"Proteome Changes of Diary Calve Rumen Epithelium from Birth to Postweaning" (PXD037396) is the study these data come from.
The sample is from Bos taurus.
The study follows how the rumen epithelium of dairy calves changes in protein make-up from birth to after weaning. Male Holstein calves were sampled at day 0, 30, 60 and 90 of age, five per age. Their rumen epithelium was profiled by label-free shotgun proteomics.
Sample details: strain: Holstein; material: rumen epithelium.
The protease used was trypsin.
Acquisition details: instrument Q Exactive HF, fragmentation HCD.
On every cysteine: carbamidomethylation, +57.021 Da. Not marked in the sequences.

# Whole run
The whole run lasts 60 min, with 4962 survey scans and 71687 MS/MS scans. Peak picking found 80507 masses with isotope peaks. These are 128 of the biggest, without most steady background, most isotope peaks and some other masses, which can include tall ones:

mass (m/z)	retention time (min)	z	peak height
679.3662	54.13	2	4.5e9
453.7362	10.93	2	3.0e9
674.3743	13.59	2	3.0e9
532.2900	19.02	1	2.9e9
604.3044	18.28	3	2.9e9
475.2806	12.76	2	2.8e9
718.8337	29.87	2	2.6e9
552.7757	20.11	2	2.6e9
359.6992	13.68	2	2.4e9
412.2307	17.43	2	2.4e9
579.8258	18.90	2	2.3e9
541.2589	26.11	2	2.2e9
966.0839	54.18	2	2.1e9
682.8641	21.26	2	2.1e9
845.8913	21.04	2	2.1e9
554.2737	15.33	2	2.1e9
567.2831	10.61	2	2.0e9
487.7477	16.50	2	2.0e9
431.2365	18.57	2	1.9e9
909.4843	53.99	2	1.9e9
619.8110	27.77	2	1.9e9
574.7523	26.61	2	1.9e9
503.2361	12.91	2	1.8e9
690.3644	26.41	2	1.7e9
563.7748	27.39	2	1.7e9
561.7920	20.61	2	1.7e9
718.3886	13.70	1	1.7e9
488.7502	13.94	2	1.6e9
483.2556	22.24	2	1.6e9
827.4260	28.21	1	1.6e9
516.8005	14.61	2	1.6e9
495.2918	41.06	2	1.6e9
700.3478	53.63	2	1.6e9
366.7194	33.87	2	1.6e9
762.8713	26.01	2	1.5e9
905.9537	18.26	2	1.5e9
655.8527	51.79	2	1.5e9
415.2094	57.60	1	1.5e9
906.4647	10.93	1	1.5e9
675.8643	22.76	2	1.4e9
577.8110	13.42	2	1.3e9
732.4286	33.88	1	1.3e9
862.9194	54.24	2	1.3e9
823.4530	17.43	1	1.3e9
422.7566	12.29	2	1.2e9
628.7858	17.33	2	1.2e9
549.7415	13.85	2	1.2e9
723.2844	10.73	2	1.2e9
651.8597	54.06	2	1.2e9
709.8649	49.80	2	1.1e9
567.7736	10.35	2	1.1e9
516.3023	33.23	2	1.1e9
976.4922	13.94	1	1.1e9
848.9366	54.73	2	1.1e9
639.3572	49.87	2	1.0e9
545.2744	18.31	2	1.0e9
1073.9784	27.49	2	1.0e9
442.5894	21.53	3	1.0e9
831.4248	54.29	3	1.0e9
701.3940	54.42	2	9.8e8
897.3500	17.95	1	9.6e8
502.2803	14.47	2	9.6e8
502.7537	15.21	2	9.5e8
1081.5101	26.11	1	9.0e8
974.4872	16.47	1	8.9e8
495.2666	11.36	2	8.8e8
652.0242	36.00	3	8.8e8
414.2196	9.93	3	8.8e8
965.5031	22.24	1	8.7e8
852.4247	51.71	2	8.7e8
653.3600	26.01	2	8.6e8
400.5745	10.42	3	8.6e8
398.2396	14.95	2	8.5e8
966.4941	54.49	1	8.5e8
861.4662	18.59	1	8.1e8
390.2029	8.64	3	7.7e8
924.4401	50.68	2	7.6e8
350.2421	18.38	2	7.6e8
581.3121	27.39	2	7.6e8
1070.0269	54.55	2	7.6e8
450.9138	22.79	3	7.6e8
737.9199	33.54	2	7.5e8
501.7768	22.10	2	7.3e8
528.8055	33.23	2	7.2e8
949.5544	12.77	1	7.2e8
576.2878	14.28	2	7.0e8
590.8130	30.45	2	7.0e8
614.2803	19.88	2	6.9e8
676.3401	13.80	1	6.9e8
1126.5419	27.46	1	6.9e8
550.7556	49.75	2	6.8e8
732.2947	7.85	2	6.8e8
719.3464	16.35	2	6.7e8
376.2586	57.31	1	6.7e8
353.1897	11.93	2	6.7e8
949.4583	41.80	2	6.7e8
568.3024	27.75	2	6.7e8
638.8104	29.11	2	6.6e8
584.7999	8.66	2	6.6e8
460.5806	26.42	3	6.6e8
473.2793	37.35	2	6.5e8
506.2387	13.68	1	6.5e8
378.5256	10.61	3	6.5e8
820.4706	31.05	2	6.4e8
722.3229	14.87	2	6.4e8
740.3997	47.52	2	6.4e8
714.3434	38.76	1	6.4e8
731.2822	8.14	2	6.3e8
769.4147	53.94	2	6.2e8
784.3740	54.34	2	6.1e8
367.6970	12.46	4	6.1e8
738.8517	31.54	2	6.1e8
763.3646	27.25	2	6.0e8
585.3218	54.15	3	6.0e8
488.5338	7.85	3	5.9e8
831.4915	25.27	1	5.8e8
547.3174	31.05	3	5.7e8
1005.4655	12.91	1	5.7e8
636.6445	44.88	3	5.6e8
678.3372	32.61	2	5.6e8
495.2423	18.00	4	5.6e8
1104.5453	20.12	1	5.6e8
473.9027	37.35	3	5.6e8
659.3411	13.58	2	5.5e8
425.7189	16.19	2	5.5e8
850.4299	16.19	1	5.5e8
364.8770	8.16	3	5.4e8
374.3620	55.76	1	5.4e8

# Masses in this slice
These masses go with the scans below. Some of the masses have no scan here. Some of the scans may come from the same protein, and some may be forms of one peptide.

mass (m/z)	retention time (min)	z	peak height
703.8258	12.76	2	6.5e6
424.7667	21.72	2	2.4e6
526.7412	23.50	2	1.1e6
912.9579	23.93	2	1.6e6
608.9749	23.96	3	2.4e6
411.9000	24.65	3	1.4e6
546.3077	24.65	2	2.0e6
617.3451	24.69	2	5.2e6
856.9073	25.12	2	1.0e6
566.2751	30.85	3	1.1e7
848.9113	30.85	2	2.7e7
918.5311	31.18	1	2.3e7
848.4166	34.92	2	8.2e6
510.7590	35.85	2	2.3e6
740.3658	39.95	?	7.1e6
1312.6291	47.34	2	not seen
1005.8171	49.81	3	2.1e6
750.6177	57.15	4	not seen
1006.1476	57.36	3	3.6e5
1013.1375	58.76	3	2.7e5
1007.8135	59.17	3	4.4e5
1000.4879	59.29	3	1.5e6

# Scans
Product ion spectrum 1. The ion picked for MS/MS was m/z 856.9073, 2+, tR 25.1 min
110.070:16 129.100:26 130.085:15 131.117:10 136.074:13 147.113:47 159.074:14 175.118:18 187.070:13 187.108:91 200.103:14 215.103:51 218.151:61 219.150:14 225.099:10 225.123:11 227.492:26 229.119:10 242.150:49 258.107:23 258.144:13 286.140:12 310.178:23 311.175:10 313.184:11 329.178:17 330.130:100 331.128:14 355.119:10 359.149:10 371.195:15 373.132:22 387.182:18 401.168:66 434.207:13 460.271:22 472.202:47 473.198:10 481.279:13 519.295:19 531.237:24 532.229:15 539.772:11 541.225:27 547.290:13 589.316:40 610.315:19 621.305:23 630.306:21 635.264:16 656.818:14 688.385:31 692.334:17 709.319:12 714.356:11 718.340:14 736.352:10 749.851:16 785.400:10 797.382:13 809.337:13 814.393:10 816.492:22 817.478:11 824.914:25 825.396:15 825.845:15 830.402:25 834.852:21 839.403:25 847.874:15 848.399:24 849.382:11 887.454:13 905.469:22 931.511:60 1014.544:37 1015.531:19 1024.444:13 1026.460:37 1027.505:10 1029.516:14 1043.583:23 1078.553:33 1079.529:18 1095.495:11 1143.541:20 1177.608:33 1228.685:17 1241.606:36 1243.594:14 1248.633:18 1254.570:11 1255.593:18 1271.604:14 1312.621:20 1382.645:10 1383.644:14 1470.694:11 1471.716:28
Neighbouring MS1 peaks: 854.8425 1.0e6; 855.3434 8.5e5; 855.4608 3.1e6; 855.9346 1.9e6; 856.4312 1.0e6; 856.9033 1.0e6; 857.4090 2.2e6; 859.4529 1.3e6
Match: DVDAAYM(+15.99)N(+0.98)KVELEAK
Match confidence: confident, 98%
From: KRT4 protein (KRT4, A4IFP2)
Interpreted peaks: 129.100 y1-18 | 130.085 y1-17 | 136.074 Imm-Y | 147.113 y1 | 159.074 internal DA-28 | 187.070 internal DA | 187.108 a2 | 215.103 b2 | 218.151 y2 | 229.119 internal VE | 258.107 internal DAA | 286.140 internal VDA | 329.178 y3-18 | 330.130 b3 | 401.168 b4 | 460.271 y4 | 472.202 b5 | 539.772 y9(2+) | 589.316 y5 | 621.305 y10(2+) | 635.264 b6 | 656.818 y11(2+) | 688.385 y6 | 692.334 y12(2+) | 749.851 y13(2+) | 816.492 y7 | 848.399 prec-17(2+) | 931.511 y8 | 1014.544 y9-64 | 1078.553 y9 | 1177.608 y10-64 | 1241.606 y10 | 1312.621 y11

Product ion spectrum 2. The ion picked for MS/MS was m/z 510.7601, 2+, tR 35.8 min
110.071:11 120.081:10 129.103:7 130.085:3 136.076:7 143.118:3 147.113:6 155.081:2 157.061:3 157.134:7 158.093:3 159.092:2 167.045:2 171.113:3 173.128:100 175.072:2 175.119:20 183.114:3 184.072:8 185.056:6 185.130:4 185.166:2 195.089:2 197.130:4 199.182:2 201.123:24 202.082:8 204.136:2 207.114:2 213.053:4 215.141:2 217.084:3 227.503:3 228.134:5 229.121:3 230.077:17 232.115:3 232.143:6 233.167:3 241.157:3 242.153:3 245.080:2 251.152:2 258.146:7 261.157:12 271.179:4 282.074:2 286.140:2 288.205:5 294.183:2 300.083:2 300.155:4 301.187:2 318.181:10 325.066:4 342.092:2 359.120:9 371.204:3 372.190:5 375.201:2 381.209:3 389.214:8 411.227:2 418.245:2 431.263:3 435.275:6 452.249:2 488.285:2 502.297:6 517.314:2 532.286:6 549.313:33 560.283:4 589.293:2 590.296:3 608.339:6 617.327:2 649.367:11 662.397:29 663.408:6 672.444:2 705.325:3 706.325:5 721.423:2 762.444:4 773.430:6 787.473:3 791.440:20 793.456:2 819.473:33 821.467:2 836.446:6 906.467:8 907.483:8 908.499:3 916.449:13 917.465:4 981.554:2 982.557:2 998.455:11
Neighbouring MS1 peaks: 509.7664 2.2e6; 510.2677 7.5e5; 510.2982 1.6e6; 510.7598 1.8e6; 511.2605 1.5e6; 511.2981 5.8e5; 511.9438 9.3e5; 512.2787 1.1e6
Match: NDEINFLR
Match confidence: confident, 99%
From: KRT4 protein (KRT4, A4IFP2)
Interpreted peaks: 120.081 Imm-F | 158.093 y1-17 | 175.119 y1 | 202.082 a2 | 213.053 b2-17 | 230.077 b2 | 271.179 y2-17 | 288.205 y2 | 342.092 b3-17 | 359.120 b3 | 375.201 internal INF | 418.245 y3-17 | 435.275 y3 | 488.285 internal INFL | 532.286 y4-17 | 549.313 y4 | 662.397 y5 | 773.430 y6-18 | 791.440 y6 | 906.467 y7

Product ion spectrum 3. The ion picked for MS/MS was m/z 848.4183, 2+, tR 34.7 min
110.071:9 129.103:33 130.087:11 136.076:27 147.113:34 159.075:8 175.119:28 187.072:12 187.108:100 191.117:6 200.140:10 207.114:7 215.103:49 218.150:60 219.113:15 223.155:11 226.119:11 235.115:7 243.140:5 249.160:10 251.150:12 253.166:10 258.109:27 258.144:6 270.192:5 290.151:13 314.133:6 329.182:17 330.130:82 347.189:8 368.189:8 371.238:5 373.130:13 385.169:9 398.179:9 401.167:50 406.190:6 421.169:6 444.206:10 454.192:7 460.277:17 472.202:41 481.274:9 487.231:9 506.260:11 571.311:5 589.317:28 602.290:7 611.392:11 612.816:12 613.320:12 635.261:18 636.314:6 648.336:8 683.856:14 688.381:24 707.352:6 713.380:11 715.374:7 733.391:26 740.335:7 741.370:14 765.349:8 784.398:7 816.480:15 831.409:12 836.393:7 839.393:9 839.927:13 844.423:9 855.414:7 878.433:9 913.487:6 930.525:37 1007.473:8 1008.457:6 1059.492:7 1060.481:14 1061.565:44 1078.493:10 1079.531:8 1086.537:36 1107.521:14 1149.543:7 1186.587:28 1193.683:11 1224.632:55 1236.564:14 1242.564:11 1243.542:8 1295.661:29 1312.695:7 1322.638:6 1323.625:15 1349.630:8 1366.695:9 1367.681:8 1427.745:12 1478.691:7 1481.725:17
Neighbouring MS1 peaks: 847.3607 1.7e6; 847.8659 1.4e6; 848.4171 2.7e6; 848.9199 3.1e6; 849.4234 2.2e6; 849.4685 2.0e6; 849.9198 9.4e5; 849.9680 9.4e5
Against scan 1, this peptide measures about 16.98 Da lighter. The peaks in common include scan 1's b5, b6, y1, y2, y4, y5, y6 and y7. Shifted by that mass, divided by the ion's charge: scan 1's y9 to 1061.565, y10 to 1224.632, y10(2+) to 612.816, y11 to 1295.661, y11(2+) to 648.336.
Match: DVDAAYMNKVELEAK
Match confidence: confident, 99%
From: KRT4 protein (KRT4, A4IFP2)
Interpreted peaks: 129.103 y1-18 | 130.087 y1-17 | 136.076 Imm-Y | 147.113 y1 | 159.075 internal DA-28 | 187.072 internal DA | 187.108 a2 | 200.140 y2-18 | 215.103 b2 | 218.150 y2 | 258.109 internal DAA | 329.182 y3-18 | 330.130 b3 | 347.189 y3 | 401.167 b4 | 421.169 internal DAAY | 444.206 a5 | 454.192 b5-18 | 460.277 y4 | 472.202 b5 | 571.311 y5-18 | 589.317 y5 | 612.816 y10(2+) | 613.320 y10(2+) iso1 | 635.261 b6 | 648.336 y11(2+) | 683.856 y12(2+) | 688.381 y6 | 741.370 y13(2+) | 816.480 y7 | 913.487 y8-17 | 930.525 y8 | 1008.457 b9 | 1061.565 y9 | 1107.521 b10 | 1224.632 y10 | 1236.564 b11 | 1295.661 y11 | 1349.630 b12 | 1366.695 y12 | 1478.691 b13 | 1481.725 y13

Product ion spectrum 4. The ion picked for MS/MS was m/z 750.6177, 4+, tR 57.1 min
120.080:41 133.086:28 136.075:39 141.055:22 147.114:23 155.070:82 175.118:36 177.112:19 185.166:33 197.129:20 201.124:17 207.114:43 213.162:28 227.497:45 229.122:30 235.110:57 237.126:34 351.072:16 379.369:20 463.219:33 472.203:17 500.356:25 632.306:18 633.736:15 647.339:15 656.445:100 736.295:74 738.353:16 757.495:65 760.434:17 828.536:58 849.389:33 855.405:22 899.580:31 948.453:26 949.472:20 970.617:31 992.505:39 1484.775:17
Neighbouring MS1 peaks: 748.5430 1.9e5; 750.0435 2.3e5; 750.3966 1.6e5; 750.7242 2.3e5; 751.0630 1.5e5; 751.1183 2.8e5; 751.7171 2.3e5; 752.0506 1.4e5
Match: VLYAAELSQMQTQVSDTSVVLSMDNNR
Match confidence: probable, 90%
From: KRT4 protein (KRT4, A4IFP2)
Interpreted peaks: 136.075 Imm-Y | 175.118 y1 | 185.166 a2 | 213.162 b2 | 647.339 b6 | 736.295 y6 | 760.434 b7 | 849.389 y7 | 948.453 y8

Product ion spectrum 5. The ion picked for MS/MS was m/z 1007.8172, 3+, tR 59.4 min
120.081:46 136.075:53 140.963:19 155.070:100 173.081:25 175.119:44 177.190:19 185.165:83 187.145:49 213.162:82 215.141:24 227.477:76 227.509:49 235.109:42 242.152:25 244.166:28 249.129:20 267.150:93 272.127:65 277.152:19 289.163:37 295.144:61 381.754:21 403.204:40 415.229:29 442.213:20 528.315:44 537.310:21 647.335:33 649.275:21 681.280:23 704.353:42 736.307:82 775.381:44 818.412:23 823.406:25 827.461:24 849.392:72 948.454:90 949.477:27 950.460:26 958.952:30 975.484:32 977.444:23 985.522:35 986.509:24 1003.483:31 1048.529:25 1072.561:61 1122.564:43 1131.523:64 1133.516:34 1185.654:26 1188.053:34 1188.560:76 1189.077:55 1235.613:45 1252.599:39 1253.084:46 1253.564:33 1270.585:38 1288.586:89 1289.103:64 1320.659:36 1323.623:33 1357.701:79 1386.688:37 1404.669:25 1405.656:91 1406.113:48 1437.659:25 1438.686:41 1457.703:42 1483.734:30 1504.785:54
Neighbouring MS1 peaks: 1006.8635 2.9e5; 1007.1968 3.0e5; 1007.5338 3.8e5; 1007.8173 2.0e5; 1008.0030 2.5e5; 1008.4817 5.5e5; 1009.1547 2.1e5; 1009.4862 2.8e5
Match: VLYAAELSQMQTQVSDTSVVLSMDNNR plus a sodium ion in place of a proton (+21.982 Da), site not determined
Match confidence: possible, 40%
Other candidates: other, possible, 60%
From: KRT4 protein (KRT4, A4IFP2), if the peptide is right
Interpreted peaks: 136.075 Imm-Y | 175.119 y1 | 185.165 a2 | 213.162 b2 | 272.127 internal AAE | 289.163 y2 | 403.204 y3 | 647.335 b6 | 649.275 y5 | 736.307 y6 | 849.392 y7 | 948.454 y8 | 1131.523 y20(2+) | 1188.053 y21(2+) | 1188.560 y21(2+) iso1 | 1235.613 y11 | 1323.623 y24(2+)

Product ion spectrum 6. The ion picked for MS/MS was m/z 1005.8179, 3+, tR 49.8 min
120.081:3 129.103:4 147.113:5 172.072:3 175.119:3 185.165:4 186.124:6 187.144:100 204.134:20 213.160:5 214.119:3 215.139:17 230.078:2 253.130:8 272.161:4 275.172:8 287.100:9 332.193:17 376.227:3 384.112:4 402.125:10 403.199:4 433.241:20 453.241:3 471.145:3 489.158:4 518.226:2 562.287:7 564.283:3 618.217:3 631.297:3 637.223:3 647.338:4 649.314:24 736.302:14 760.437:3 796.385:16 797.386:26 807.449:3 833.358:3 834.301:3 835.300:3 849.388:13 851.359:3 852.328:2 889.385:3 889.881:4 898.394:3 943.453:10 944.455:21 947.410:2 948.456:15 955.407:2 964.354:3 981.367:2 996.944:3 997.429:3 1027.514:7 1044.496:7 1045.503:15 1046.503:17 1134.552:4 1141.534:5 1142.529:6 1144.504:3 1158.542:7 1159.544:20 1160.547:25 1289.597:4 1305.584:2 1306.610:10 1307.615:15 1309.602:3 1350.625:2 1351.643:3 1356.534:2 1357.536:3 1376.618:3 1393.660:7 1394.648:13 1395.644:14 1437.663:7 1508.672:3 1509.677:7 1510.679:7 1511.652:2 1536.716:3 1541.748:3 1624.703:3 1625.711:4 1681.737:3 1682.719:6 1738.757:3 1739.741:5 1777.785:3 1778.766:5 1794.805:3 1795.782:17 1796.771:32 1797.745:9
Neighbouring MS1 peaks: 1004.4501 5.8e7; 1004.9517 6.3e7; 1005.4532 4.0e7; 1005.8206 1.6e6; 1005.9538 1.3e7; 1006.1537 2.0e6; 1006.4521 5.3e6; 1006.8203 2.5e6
Against scan 4, the neutral mass is about 15.99 Da heavier. Shared peaks include that scan's b2, b6, y1, y6, y7 and y8.
Match: VLYAAELSQM(+15.99)QTQVSDTSVVLSMDNNR
Match confidence: probable, 90%
From: KRT4 protein (KRT4, A4IFP2)
Interpreted peaks: 175.119 y1 | 185.165 a2 | 213.160 b2 | 376.227 b3 | 403.199 y3 | 518.226 y4 | 647.338 b6 | 736.302 y6 | 849.388 y7 | 948.456 y8 | 1134.552 y10 | 1350.625 y12 | 1351.643 b12 | 1437.663 y13 | 1536.716 y14

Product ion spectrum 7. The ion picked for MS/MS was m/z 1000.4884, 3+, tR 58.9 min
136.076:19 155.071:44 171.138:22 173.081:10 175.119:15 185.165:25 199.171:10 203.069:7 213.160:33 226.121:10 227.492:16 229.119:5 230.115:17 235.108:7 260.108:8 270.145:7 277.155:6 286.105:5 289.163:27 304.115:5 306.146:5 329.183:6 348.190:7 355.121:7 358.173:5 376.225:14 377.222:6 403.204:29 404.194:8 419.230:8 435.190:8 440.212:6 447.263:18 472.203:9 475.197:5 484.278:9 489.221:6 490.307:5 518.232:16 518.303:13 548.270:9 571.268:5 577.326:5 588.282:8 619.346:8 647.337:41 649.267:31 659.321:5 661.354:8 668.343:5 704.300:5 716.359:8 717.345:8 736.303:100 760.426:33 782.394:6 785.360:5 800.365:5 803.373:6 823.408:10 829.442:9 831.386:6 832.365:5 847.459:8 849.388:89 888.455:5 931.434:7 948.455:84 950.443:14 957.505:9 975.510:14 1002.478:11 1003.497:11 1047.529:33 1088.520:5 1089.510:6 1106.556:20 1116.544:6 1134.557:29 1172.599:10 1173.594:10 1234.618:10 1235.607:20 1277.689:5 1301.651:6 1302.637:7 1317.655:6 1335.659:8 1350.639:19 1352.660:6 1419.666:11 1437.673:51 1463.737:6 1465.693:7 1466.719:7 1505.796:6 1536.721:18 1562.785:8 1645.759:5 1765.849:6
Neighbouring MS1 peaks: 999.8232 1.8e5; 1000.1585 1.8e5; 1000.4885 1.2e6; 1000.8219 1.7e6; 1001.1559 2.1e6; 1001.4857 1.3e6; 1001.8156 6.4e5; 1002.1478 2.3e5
The same neutral mass as scan 4, at another charge, but 2 min later. Recurring here: that scan's b2, b6, b7, y1, y6, y7 and y8.
Match: VLYAAELSQMQTQVSDTSVVLSMDNNR
Match confidence: confident, 99%
From: KRT4 protein (KRT4, A4IFP2)
Interpreted peaks: 136.076 Imm-Y | 175.119 y1 | 185.165 a2 | 203.069 internal SD | 213.160 b2 | 230.115 internal QT | 235.108 internal YA | 260.108 internal QM | 277.155 internal LY | 286.105 internal SDT-18 | 289.163 y2 | 304.115 internal SDT | 306.146 internal YAA | 329.183 internal LSQ | 348.190 internal LYA | 358.173 internal QTQ | 376.225 b3 | 403.204 y3 | 419.230 internal LYAA | 435.190 internal YAAE | 447.263 b4 | 475.197 internal SQMQ | 490.307 a5 | 518.232 y4 | 518.303 b5 | 619.346 a6 | 647.337 b6 | 649.267 y5 | 736.303 y6 | 760.426 b7 | 829.442 b8-18 | 831.386 y7-18 | 832.365 y7-17 | 847.459 b8 | 849.388 y7 | 931.434 y8-17 | 948.455 y8 | 957.505 b9-18 | 975.510 b9 | 1047.529 y9 | 1089.510 b10-17 | 1106.556 b10 | 1116.544 y10-18 | 1134.557 y10 | 1234.618 b11 | 1235.607 y11 | 1317.655 b12-18 | 1335.659 b12 | 1350.639 y12 | 1419.666 y13-18 | 1437.673 y13 | 1463.737 b13 | 1536.721 y14 | 1562.785 b14 | 1765.849 y16

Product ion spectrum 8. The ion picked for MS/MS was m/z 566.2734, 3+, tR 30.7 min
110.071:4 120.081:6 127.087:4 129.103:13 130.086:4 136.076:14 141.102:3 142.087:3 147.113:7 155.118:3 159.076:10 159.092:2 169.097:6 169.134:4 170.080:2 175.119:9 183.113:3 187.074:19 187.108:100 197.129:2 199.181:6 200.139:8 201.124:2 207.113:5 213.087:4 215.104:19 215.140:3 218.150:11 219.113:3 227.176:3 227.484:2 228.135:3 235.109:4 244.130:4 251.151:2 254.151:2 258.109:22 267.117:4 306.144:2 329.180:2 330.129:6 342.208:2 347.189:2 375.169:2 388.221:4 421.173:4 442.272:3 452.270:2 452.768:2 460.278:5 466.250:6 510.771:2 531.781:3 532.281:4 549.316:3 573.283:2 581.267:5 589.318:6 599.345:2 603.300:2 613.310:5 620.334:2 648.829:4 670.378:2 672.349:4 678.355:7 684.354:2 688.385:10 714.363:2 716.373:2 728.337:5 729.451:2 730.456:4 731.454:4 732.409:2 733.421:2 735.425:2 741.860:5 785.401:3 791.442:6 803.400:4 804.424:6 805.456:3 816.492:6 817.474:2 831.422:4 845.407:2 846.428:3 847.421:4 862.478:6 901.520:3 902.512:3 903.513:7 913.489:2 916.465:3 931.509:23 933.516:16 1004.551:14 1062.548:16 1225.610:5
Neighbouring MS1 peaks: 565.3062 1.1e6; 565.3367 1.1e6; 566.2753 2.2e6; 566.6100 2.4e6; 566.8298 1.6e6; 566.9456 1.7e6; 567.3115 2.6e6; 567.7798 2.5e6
Compared with scan 3, this peptide measures about 0.98 Da heavier. Shared peaks include scan 3's b3, y1, y2, y3, y4, y5, y6 and y7. Shifted by that mass, divided by the ion's charge: that scan's y8 to 931.509, y9 to 1062.548, y10 to 1225.610, y10(2+) to 613.310, y11(2+) to 648.829.
Match: DVDAAYMN(+0.98)KVELEAK
Match confidence: confident, 99%
From: KRT4 protein (KRT4, A4IFP2)
Interpreted peaks: 129.103 y1-18 | 130.086 y1-17 | 136.076 Imm-Y | 147.113 y1 | 187.108 a2 | 200.139 y2-18 | 201.124 y2-17 | 207.113 internal AY-28 | 215.104 b2 | 218.150 y2 | 235.109 internal AY | 244.130 internal N(+0.98)K | 258.109 internal DAA | 306.144 internal AAY | 329.180 y3-18 | 330.129 b3 | 347.189 y3 | 375.169 internal MN(+0.98)K | 421.173 internal DAAY | 442.272 y4-18 | 460.278 y4 | 466.250 y8(2+) | 531.781 y9(2+) | 532.281 y9(2+) iso1 | 589.318 y5 | 613.310 y10(2+) | 648.829 y11(2+) | 670.378 y6-18 | 684.354 y12(2+) | 688.385 y6 | 741.860 y13(2+) | 816.492 y7 | 913.489 y8-18 | 931.509 y8 | 1062.548 y9 | 1225.610 y10

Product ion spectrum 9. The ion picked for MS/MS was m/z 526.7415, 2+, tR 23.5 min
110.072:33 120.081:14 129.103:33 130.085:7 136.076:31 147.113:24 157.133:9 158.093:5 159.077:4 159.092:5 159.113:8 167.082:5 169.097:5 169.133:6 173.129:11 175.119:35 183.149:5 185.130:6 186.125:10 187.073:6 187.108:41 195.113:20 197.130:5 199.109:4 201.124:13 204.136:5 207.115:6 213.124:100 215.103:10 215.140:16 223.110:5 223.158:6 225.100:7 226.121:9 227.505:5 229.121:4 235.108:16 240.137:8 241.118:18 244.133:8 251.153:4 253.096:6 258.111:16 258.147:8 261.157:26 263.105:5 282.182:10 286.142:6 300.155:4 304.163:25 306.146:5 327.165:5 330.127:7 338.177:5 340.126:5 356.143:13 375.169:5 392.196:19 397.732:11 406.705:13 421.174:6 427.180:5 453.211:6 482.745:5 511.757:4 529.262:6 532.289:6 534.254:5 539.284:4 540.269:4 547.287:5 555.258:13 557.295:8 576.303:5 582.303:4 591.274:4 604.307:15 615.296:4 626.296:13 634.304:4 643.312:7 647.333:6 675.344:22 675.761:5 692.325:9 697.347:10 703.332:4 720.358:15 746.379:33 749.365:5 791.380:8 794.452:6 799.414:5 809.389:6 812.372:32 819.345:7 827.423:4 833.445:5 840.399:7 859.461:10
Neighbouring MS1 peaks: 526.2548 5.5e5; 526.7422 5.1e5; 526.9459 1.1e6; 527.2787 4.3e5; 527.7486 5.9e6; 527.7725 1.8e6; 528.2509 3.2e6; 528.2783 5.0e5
Match: (+26.02)-DVDAAYMNK
Match confidence: probable, 85%
Other candidates: other, unlikely, 15%
From: KRT4 protein (KRT4, A4IFP2) (or a close relative)
Interpreted peaks: 129.103 y1-18 | 130.085 y1-17 | 136.076 Imm-Y | 147.113 y1 | 213.124 a2 | 223.110 b2-18 | 241.118 b2 | 244.133 y2-17 | 258.111 internal DAA | 261.157 y2 | 286.142 internal VDA | 306.146 internal AAY | 356.143 b3 | 375.169 y3-17 | 392.196 y3 | 421.174 internal DAAY | 427.180 b4 | 555.258 y4 | 626.296 y5 | 697.347 y6 | 812.372 y7

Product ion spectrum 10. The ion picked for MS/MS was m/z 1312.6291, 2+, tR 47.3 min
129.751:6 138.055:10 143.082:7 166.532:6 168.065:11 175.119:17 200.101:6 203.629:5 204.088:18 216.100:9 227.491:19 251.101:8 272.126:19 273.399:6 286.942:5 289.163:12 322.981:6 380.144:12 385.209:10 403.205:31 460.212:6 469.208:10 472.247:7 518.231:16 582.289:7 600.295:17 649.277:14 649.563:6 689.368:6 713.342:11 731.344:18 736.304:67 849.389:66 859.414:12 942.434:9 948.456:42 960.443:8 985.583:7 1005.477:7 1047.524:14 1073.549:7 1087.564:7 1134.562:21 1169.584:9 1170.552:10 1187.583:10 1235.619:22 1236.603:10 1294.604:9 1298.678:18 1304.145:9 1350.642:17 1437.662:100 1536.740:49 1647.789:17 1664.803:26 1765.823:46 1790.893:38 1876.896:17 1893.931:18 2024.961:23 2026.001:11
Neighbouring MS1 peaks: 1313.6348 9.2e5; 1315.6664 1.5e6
Relative to scan 4, this peptide measures about 375.20 Da lighter. The peaks in common include that scan's y1, y6, y7 and y8.
Match: AAELSQMQTQVSDTSVVLSMDNNR
Match confidence: confident, 99%
From: KRT4 protein (KRT4, A4IFP2)
Interpreted peaks: 143.082 b2 | 175.119 y1 | 216.100 internal SQ | 272.126 b3 | 289.163 y2 | 385.209 b4 | 403.205 y3 | 472.247 b5 | 518.231 y4 | 582.289 b6-18 | 600.295 b6 | 649.277 y5 | 713.342 b7-18 | 731.344 b7 | 736.304 y6 | 849.389 y7 | 859.414 b8 | 942.434 b9-18 | 948.456 y8 | 960.443 b9 | 1047.524 y9 | 1134.562 y10 | 1169.584 b11-18 | 1170.552 b11-17 | 1187.583 b11 | 1235.619 y11 | 1350.642 y12 | 1437.662 y13 | 1536.740 y14 | 1647.789 y15-17 | 1664.803 y15 | 1765.823 y16 | 1876.896 y17-17 | 1893.931 y17 | 2024.961 y18

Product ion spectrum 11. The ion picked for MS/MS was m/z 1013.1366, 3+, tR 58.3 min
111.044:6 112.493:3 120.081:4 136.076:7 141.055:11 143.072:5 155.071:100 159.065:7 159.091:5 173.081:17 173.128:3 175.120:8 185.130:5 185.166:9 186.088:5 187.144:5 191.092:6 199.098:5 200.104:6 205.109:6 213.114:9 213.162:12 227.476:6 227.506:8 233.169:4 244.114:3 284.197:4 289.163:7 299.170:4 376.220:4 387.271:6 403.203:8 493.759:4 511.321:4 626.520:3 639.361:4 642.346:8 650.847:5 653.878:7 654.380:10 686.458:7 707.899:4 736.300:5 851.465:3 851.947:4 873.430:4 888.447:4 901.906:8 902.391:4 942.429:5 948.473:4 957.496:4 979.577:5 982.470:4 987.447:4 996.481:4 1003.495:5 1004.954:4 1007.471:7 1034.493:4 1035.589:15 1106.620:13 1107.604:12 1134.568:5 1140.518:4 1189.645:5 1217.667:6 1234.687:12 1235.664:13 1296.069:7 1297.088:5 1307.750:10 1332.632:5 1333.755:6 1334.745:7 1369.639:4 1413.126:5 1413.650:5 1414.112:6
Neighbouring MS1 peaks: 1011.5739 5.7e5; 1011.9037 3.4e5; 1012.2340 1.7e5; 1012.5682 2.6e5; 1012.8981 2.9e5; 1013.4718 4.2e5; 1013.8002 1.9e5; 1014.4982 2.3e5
Match: VLYAAELSQMQTQVSDTSVVLSMDNNR with a calcium ion in place of two protons (+37.947 Da) (unlocalised)
Match confidence: possible, 40%
Other candidates: other, possible, 60%
From: KRT4 protein (KRT4, A4IFP2), if the peptide is right
Interpreted peaks: 136.076 Imm-Y | 175.120 y1 | 185.166 a2 | 213.162 b2 | 289.163 y2 | 376.220 b3 | 403.203 y3 | 736.300 y6 | 902.391 y16(2+) | 948.473 y8 | 957.496 b9-18 | 1007.471 prec-17(3+) | 1134.568 y10 | 1296.069 y23(2+) | 1413.126 y25(2+)

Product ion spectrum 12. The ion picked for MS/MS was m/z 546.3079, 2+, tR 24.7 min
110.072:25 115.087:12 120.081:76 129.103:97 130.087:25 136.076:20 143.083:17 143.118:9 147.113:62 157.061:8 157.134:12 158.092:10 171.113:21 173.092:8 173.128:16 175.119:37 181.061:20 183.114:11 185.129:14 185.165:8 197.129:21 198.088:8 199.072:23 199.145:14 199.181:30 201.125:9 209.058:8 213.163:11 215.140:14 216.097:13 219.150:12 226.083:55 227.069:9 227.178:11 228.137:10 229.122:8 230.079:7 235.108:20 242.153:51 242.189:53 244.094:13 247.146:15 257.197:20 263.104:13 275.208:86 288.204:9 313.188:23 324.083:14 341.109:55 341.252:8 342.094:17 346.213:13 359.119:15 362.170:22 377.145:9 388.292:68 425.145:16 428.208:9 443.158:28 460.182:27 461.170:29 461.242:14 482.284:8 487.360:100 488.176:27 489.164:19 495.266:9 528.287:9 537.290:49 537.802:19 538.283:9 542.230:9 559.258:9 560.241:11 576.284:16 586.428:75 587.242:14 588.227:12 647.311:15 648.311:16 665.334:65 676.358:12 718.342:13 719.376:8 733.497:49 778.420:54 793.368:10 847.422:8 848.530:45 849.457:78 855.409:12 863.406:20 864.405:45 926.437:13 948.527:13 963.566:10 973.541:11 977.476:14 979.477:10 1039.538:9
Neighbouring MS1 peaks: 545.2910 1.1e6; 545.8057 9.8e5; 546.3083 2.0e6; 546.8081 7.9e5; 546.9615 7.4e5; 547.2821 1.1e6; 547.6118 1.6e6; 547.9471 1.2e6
Match: ENDFVVLKK
Match confidence: confident, 99%
From: KRT4 protein (KRT4, A4IFP2) (or a close relative)
Interpreted peaks: 120.081 Imm-F | 129.103 y1-18 | 130.087 y1-17 | 147.113 y1 | 216.097 a2 | 226.083 b2-18 | 227.069 b2-17 | 244.094 b2 | 257.197 y2-18 | 275.208 y2 | 341.109 b3-18 | 342.094 b3-17 | 346.213 internal FVV | 359.119 b3 | 362.170 internal DFV | 377.145 internal NDF | 388.292 y3 | 461.242 internal DFVV | 487.360 y4 | 488.176 b4-18 | 489.164 b4-17 | 537.802 prec-17(2+) | 586.428 y5 | 587.242 b5-18 | 588.227 b5-17 | 733.497 y6 | 848.530 y7

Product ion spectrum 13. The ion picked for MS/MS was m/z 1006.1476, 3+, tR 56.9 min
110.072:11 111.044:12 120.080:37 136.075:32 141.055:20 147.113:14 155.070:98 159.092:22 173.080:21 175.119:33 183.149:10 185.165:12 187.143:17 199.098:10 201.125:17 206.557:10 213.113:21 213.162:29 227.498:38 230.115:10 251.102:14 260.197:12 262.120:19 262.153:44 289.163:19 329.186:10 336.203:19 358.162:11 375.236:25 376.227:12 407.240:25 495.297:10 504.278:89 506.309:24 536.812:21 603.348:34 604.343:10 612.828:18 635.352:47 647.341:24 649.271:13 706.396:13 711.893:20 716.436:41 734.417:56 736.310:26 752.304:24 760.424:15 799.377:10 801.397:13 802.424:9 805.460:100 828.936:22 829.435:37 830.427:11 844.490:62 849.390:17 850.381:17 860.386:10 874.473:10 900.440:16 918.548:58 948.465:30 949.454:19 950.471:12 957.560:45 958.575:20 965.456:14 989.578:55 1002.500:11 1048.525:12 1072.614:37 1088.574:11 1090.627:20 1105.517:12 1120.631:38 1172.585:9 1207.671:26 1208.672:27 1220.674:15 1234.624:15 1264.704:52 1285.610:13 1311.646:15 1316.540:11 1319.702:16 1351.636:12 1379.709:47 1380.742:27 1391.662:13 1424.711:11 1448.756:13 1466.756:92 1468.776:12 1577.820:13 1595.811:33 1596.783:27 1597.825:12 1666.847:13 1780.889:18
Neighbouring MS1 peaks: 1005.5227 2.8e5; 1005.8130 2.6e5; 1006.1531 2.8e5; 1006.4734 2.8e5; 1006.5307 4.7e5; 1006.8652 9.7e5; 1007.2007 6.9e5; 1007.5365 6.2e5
Match: VLYAAELSQM(+15.99)QTQVSDTSVVLSMDN(+0.98)NR
Match confidence: unlikely, 25%
Other candidates: other, likely, 75%
From: KRT4 protein (KRT4, A4IFP2), if the peptide is right
Interpreted peaks: 136.075 Imm-Y | 175.119 y1 | 185.165 a2 | 213.162 b2 | 251.102 y4-18(2+) | 289.163 y2 | 376.227 b3 | 647.341 b6 | 760.424 b7 | 829.435 b8-18 | 850.381 y7 | 949.454 y8 | 1048.525 y9 | 1105.517 b10-17 | 1285.610 y23(2+) | 1351.636 b12 | 1780.889 b16

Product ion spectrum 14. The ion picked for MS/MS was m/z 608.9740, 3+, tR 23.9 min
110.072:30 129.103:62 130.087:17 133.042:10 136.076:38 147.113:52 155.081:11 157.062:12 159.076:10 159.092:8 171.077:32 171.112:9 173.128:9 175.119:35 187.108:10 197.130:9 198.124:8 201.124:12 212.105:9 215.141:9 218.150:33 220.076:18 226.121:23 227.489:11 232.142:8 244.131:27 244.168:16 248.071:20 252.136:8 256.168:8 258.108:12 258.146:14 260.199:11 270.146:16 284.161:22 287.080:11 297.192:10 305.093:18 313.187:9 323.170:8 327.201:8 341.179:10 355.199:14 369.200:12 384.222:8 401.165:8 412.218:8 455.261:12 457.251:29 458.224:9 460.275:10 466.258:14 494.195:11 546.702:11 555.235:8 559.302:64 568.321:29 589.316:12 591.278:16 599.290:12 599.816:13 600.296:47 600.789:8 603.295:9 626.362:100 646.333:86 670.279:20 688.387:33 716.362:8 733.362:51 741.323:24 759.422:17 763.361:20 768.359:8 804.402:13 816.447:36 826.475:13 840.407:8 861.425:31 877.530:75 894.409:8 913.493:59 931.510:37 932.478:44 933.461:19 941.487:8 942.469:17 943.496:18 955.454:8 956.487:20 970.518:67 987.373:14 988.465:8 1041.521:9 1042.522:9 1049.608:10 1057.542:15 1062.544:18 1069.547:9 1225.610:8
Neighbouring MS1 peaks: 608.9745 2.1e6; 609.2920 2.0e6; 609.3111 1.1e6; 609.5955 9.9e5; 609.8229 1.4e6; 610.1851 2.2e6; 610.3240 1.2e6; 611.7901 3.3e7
Relative to scan 8, the neutral mass is about 128.10 Da heavier. Shared peaks include that scan's y2, y4, y5, y6, y8, y8(2+), y9 and y10. Shifted by that mass: scan 8's b3 to 458.224 (b4 here).
Match: KDVDAAYMN(+0.98)KVELEAK
Match confidence: probable, 95%
From: KRT4 protein (KRT4, A4IFP2)
Interpreted peaks: 129.103 y1-18 | 130.087 y1-17 | 136.076 Imm-Y | 147.113 y1 | 201.124 y2-17 | 218.150 y2 | 226.121 b2-18 | 244.131 b2 | 258.108 internal DAA | 401.165 internal DVDA | 457.251 y8-18(2+) | 458.224 b4 | 460.275 y4 | 466.258 y8(2+) | 589.316 y5 | 600.296 b6 | 603.295 prec-17(3+) | 688.387 y6 | 763.361 b7 | 840.407 y15-17(2+) | 894.409 b8 | 913.493 y8-18 | 931.510 y8 | 1062.544 y9 | 1225.610 y10

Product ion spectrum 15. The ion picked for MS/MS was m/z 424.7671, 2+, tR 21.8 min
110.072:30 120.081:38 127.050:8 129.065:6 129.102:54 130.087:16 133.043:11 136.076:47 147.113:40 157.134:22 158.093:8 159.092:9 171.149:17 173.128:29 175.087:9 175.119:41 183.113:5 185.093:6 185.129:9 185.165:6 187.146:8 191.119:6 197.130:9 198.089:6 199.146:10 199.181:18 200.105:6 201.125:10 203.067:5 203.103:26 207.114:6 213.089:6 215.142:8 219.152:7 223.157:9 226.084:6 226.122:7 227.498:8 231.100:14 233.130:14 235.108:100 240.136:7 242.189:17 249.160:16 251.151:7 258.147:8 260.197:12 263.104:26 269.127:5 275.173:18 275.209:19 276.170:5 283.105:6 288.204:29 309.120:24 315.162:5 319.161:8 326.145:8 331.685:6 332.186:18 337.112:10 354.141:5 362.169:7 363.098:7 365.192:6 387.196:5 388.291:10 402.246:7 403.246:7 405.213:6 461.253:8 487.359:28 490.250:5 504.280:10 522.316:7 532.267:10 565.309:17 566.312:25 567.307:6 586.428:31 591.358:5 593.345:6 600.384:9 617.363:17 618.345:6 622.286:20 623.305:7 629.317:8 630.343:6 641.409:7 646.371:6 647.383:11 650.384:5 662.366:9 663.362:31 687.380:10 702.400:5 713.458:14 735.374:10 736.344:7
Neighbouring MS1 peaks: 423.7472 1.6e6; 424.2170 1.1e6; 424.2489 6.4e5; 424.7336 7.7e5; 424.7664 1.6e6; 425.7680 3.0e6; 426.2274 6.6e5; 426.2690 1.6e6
Against scan 12, this peptide measures about 243.08 Da lighter. Recurring here: scan 12's y1, y2, y3, y4 and y5.
Match: DFVVLKK
Match confidence: probable, 95%
From: KRT4 protein (KRT4, A4IFP2) (or a close relative)
Interpreted peaks: 120.081 Imm-F | 129.102 y1-18 | 130.087 y1-17 | 147.113 y1 | 235.108 a2 | 263.104 b2 | 275.209 y2 | 362.169 b3 | 388.291 y3 | 487.359 y4 | 586.428 y5

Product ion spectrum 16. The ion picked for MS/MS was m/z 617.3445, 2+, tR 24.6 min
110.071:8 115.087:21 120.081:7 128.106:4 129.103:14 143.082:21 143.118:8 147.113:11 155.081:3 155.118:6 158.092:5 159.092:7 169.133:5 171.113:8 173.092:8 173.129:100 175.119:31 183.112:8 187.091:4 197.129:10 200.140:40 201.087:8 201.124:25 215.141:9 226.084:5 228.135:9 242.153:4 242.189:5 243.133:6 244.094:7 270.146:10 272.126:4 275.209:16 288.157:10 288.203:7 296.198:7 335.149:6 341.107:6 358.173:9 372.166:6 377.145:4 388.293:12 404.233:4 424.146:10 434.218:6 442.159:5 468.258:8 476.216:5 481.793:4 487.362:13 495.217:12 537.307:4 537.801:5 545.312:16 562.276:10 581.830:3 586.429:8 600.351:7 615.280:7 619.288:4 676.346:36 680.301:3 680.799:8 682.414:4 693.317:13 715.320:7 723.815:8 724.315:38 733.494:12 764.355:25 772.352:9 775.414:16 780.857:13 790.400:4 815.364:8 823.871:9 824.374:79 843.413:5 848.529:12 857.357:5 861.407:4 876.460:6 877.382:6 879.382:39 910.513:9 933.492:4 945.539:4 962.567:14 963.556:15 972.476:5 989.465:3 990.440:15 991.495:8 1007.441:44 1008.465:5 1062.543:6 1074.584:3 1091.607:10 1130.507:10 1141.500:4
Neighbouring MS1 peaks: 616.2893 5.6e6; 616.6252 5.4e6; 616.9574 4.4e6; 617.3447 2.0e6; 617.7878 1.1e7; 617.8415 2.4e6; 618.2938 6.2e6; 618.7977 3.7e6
Against scan 12, this peptide measures about 142.07 Da heavier. Shared peaks include scan 12's y1, y2, y3, y4, y5, y6 and y7.
Match: AAENDFVVLKK
Match confidence: confident, 99%
From: KRT4 protein (KRT4, A4IFP2)
Interpreted peaks: 115.087 a2 | 120.081 Imm-F | 129.103 y1-18 | 143.082 b2 | 147.113 y1 | 272.126 b3 | 275.209 y2 | 388.293 y3 | 481.793 y8(2+) | 487.362 y4 | 537.307 y9-18(2+) | 537.801 y9-17(2+) | 581.830 y10(2+) | 586.429 y5 | 733.494 y6 | 848.529 y7 | 945.539 y8-17 | 962.567 y8 | 1074.584 y9-17 | 1091.607 y9

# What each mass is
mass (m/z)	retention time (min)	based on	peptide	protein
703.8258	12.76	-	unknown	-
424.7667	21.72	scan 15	DFVVLKK	KRT4 (or a close relative)
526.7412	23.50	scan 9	(+26.02)-DVDAAYMNK	KRT4 (or a close relative)
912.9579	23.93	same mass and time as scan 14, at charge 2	KDVDAAYMN(+0.98)KVELEAK	KRT4
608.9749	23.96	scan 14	KDVDAAYMN(+0.98)KVELEAK	KRT4
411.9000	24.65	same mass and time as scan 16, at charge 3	AAENDFVVLKK	KRT4
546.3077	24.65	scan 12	ENDFVVLKK	KRT4 (or a close relative)
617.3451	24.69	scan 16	AAENDFVVLKK	KRT4
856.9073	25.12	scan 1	DVDAAYM(+15.99)N(+0.98)KVELEAK	KRT4
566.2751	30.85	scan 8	DVDAAYMN(+0.98)KVELEAK	KRT4
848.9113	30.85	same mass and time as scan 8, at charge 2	DVDAAYMN(+0.98)KVELEAK	KRT4
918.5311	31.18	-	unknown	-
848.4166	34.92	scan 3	DVDAAYMNKVELEAK	KRT4
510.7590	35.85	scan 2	NDEINFLR	KRT4
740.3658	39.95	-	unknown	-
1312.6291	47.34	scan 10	AAELSQMQTQVSDTSVVLSMDNNR	KRT4
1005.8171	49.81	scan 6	VLYAAELSQM(+15.99)QTQVSDTSVVLSMDNNR	KRT4
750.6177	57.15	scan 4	VLYAAELSQMQTQVSDTSVVLSMDNNR	KRT4
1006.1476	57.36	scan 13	VLYAAELSQM(+15.99)QTQVSDTSVVLSMDN(+0.98)NR (only a guess)	KRT4, if the peptide is right
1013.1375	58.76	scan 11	VLYAAELSQMQTQVSDTSVVLSMDNNR + a calcium ion in place of two protons (+37.947 Da) (site open) (only a guess)	KRT4, if the peptide is right
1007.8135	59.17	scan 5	VLYAAELSQMQTQVSDTSVVLSMDNNR and a sodium ion in place of a proton (+21.982 Da), position not fixed by the fragments (only a guess)	KRT4, if the peptide is right
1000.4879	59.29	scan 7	VLYAAELSQMQTQVSDTSVVLSMDNNR	KRT4

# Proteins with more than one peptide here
- Scans 1, 2, 3, 4, 6, 7, 8, 9, 10, 12, 14, 15 and 16: 9 peptides of KRT4 protein (KRT4, A4IFP2). These scans cover residues 246-271 and 276-310 of its 549 residues. 3 of the peptides could also come from a close relative. Scans 5, 11 and 13 may belong here too.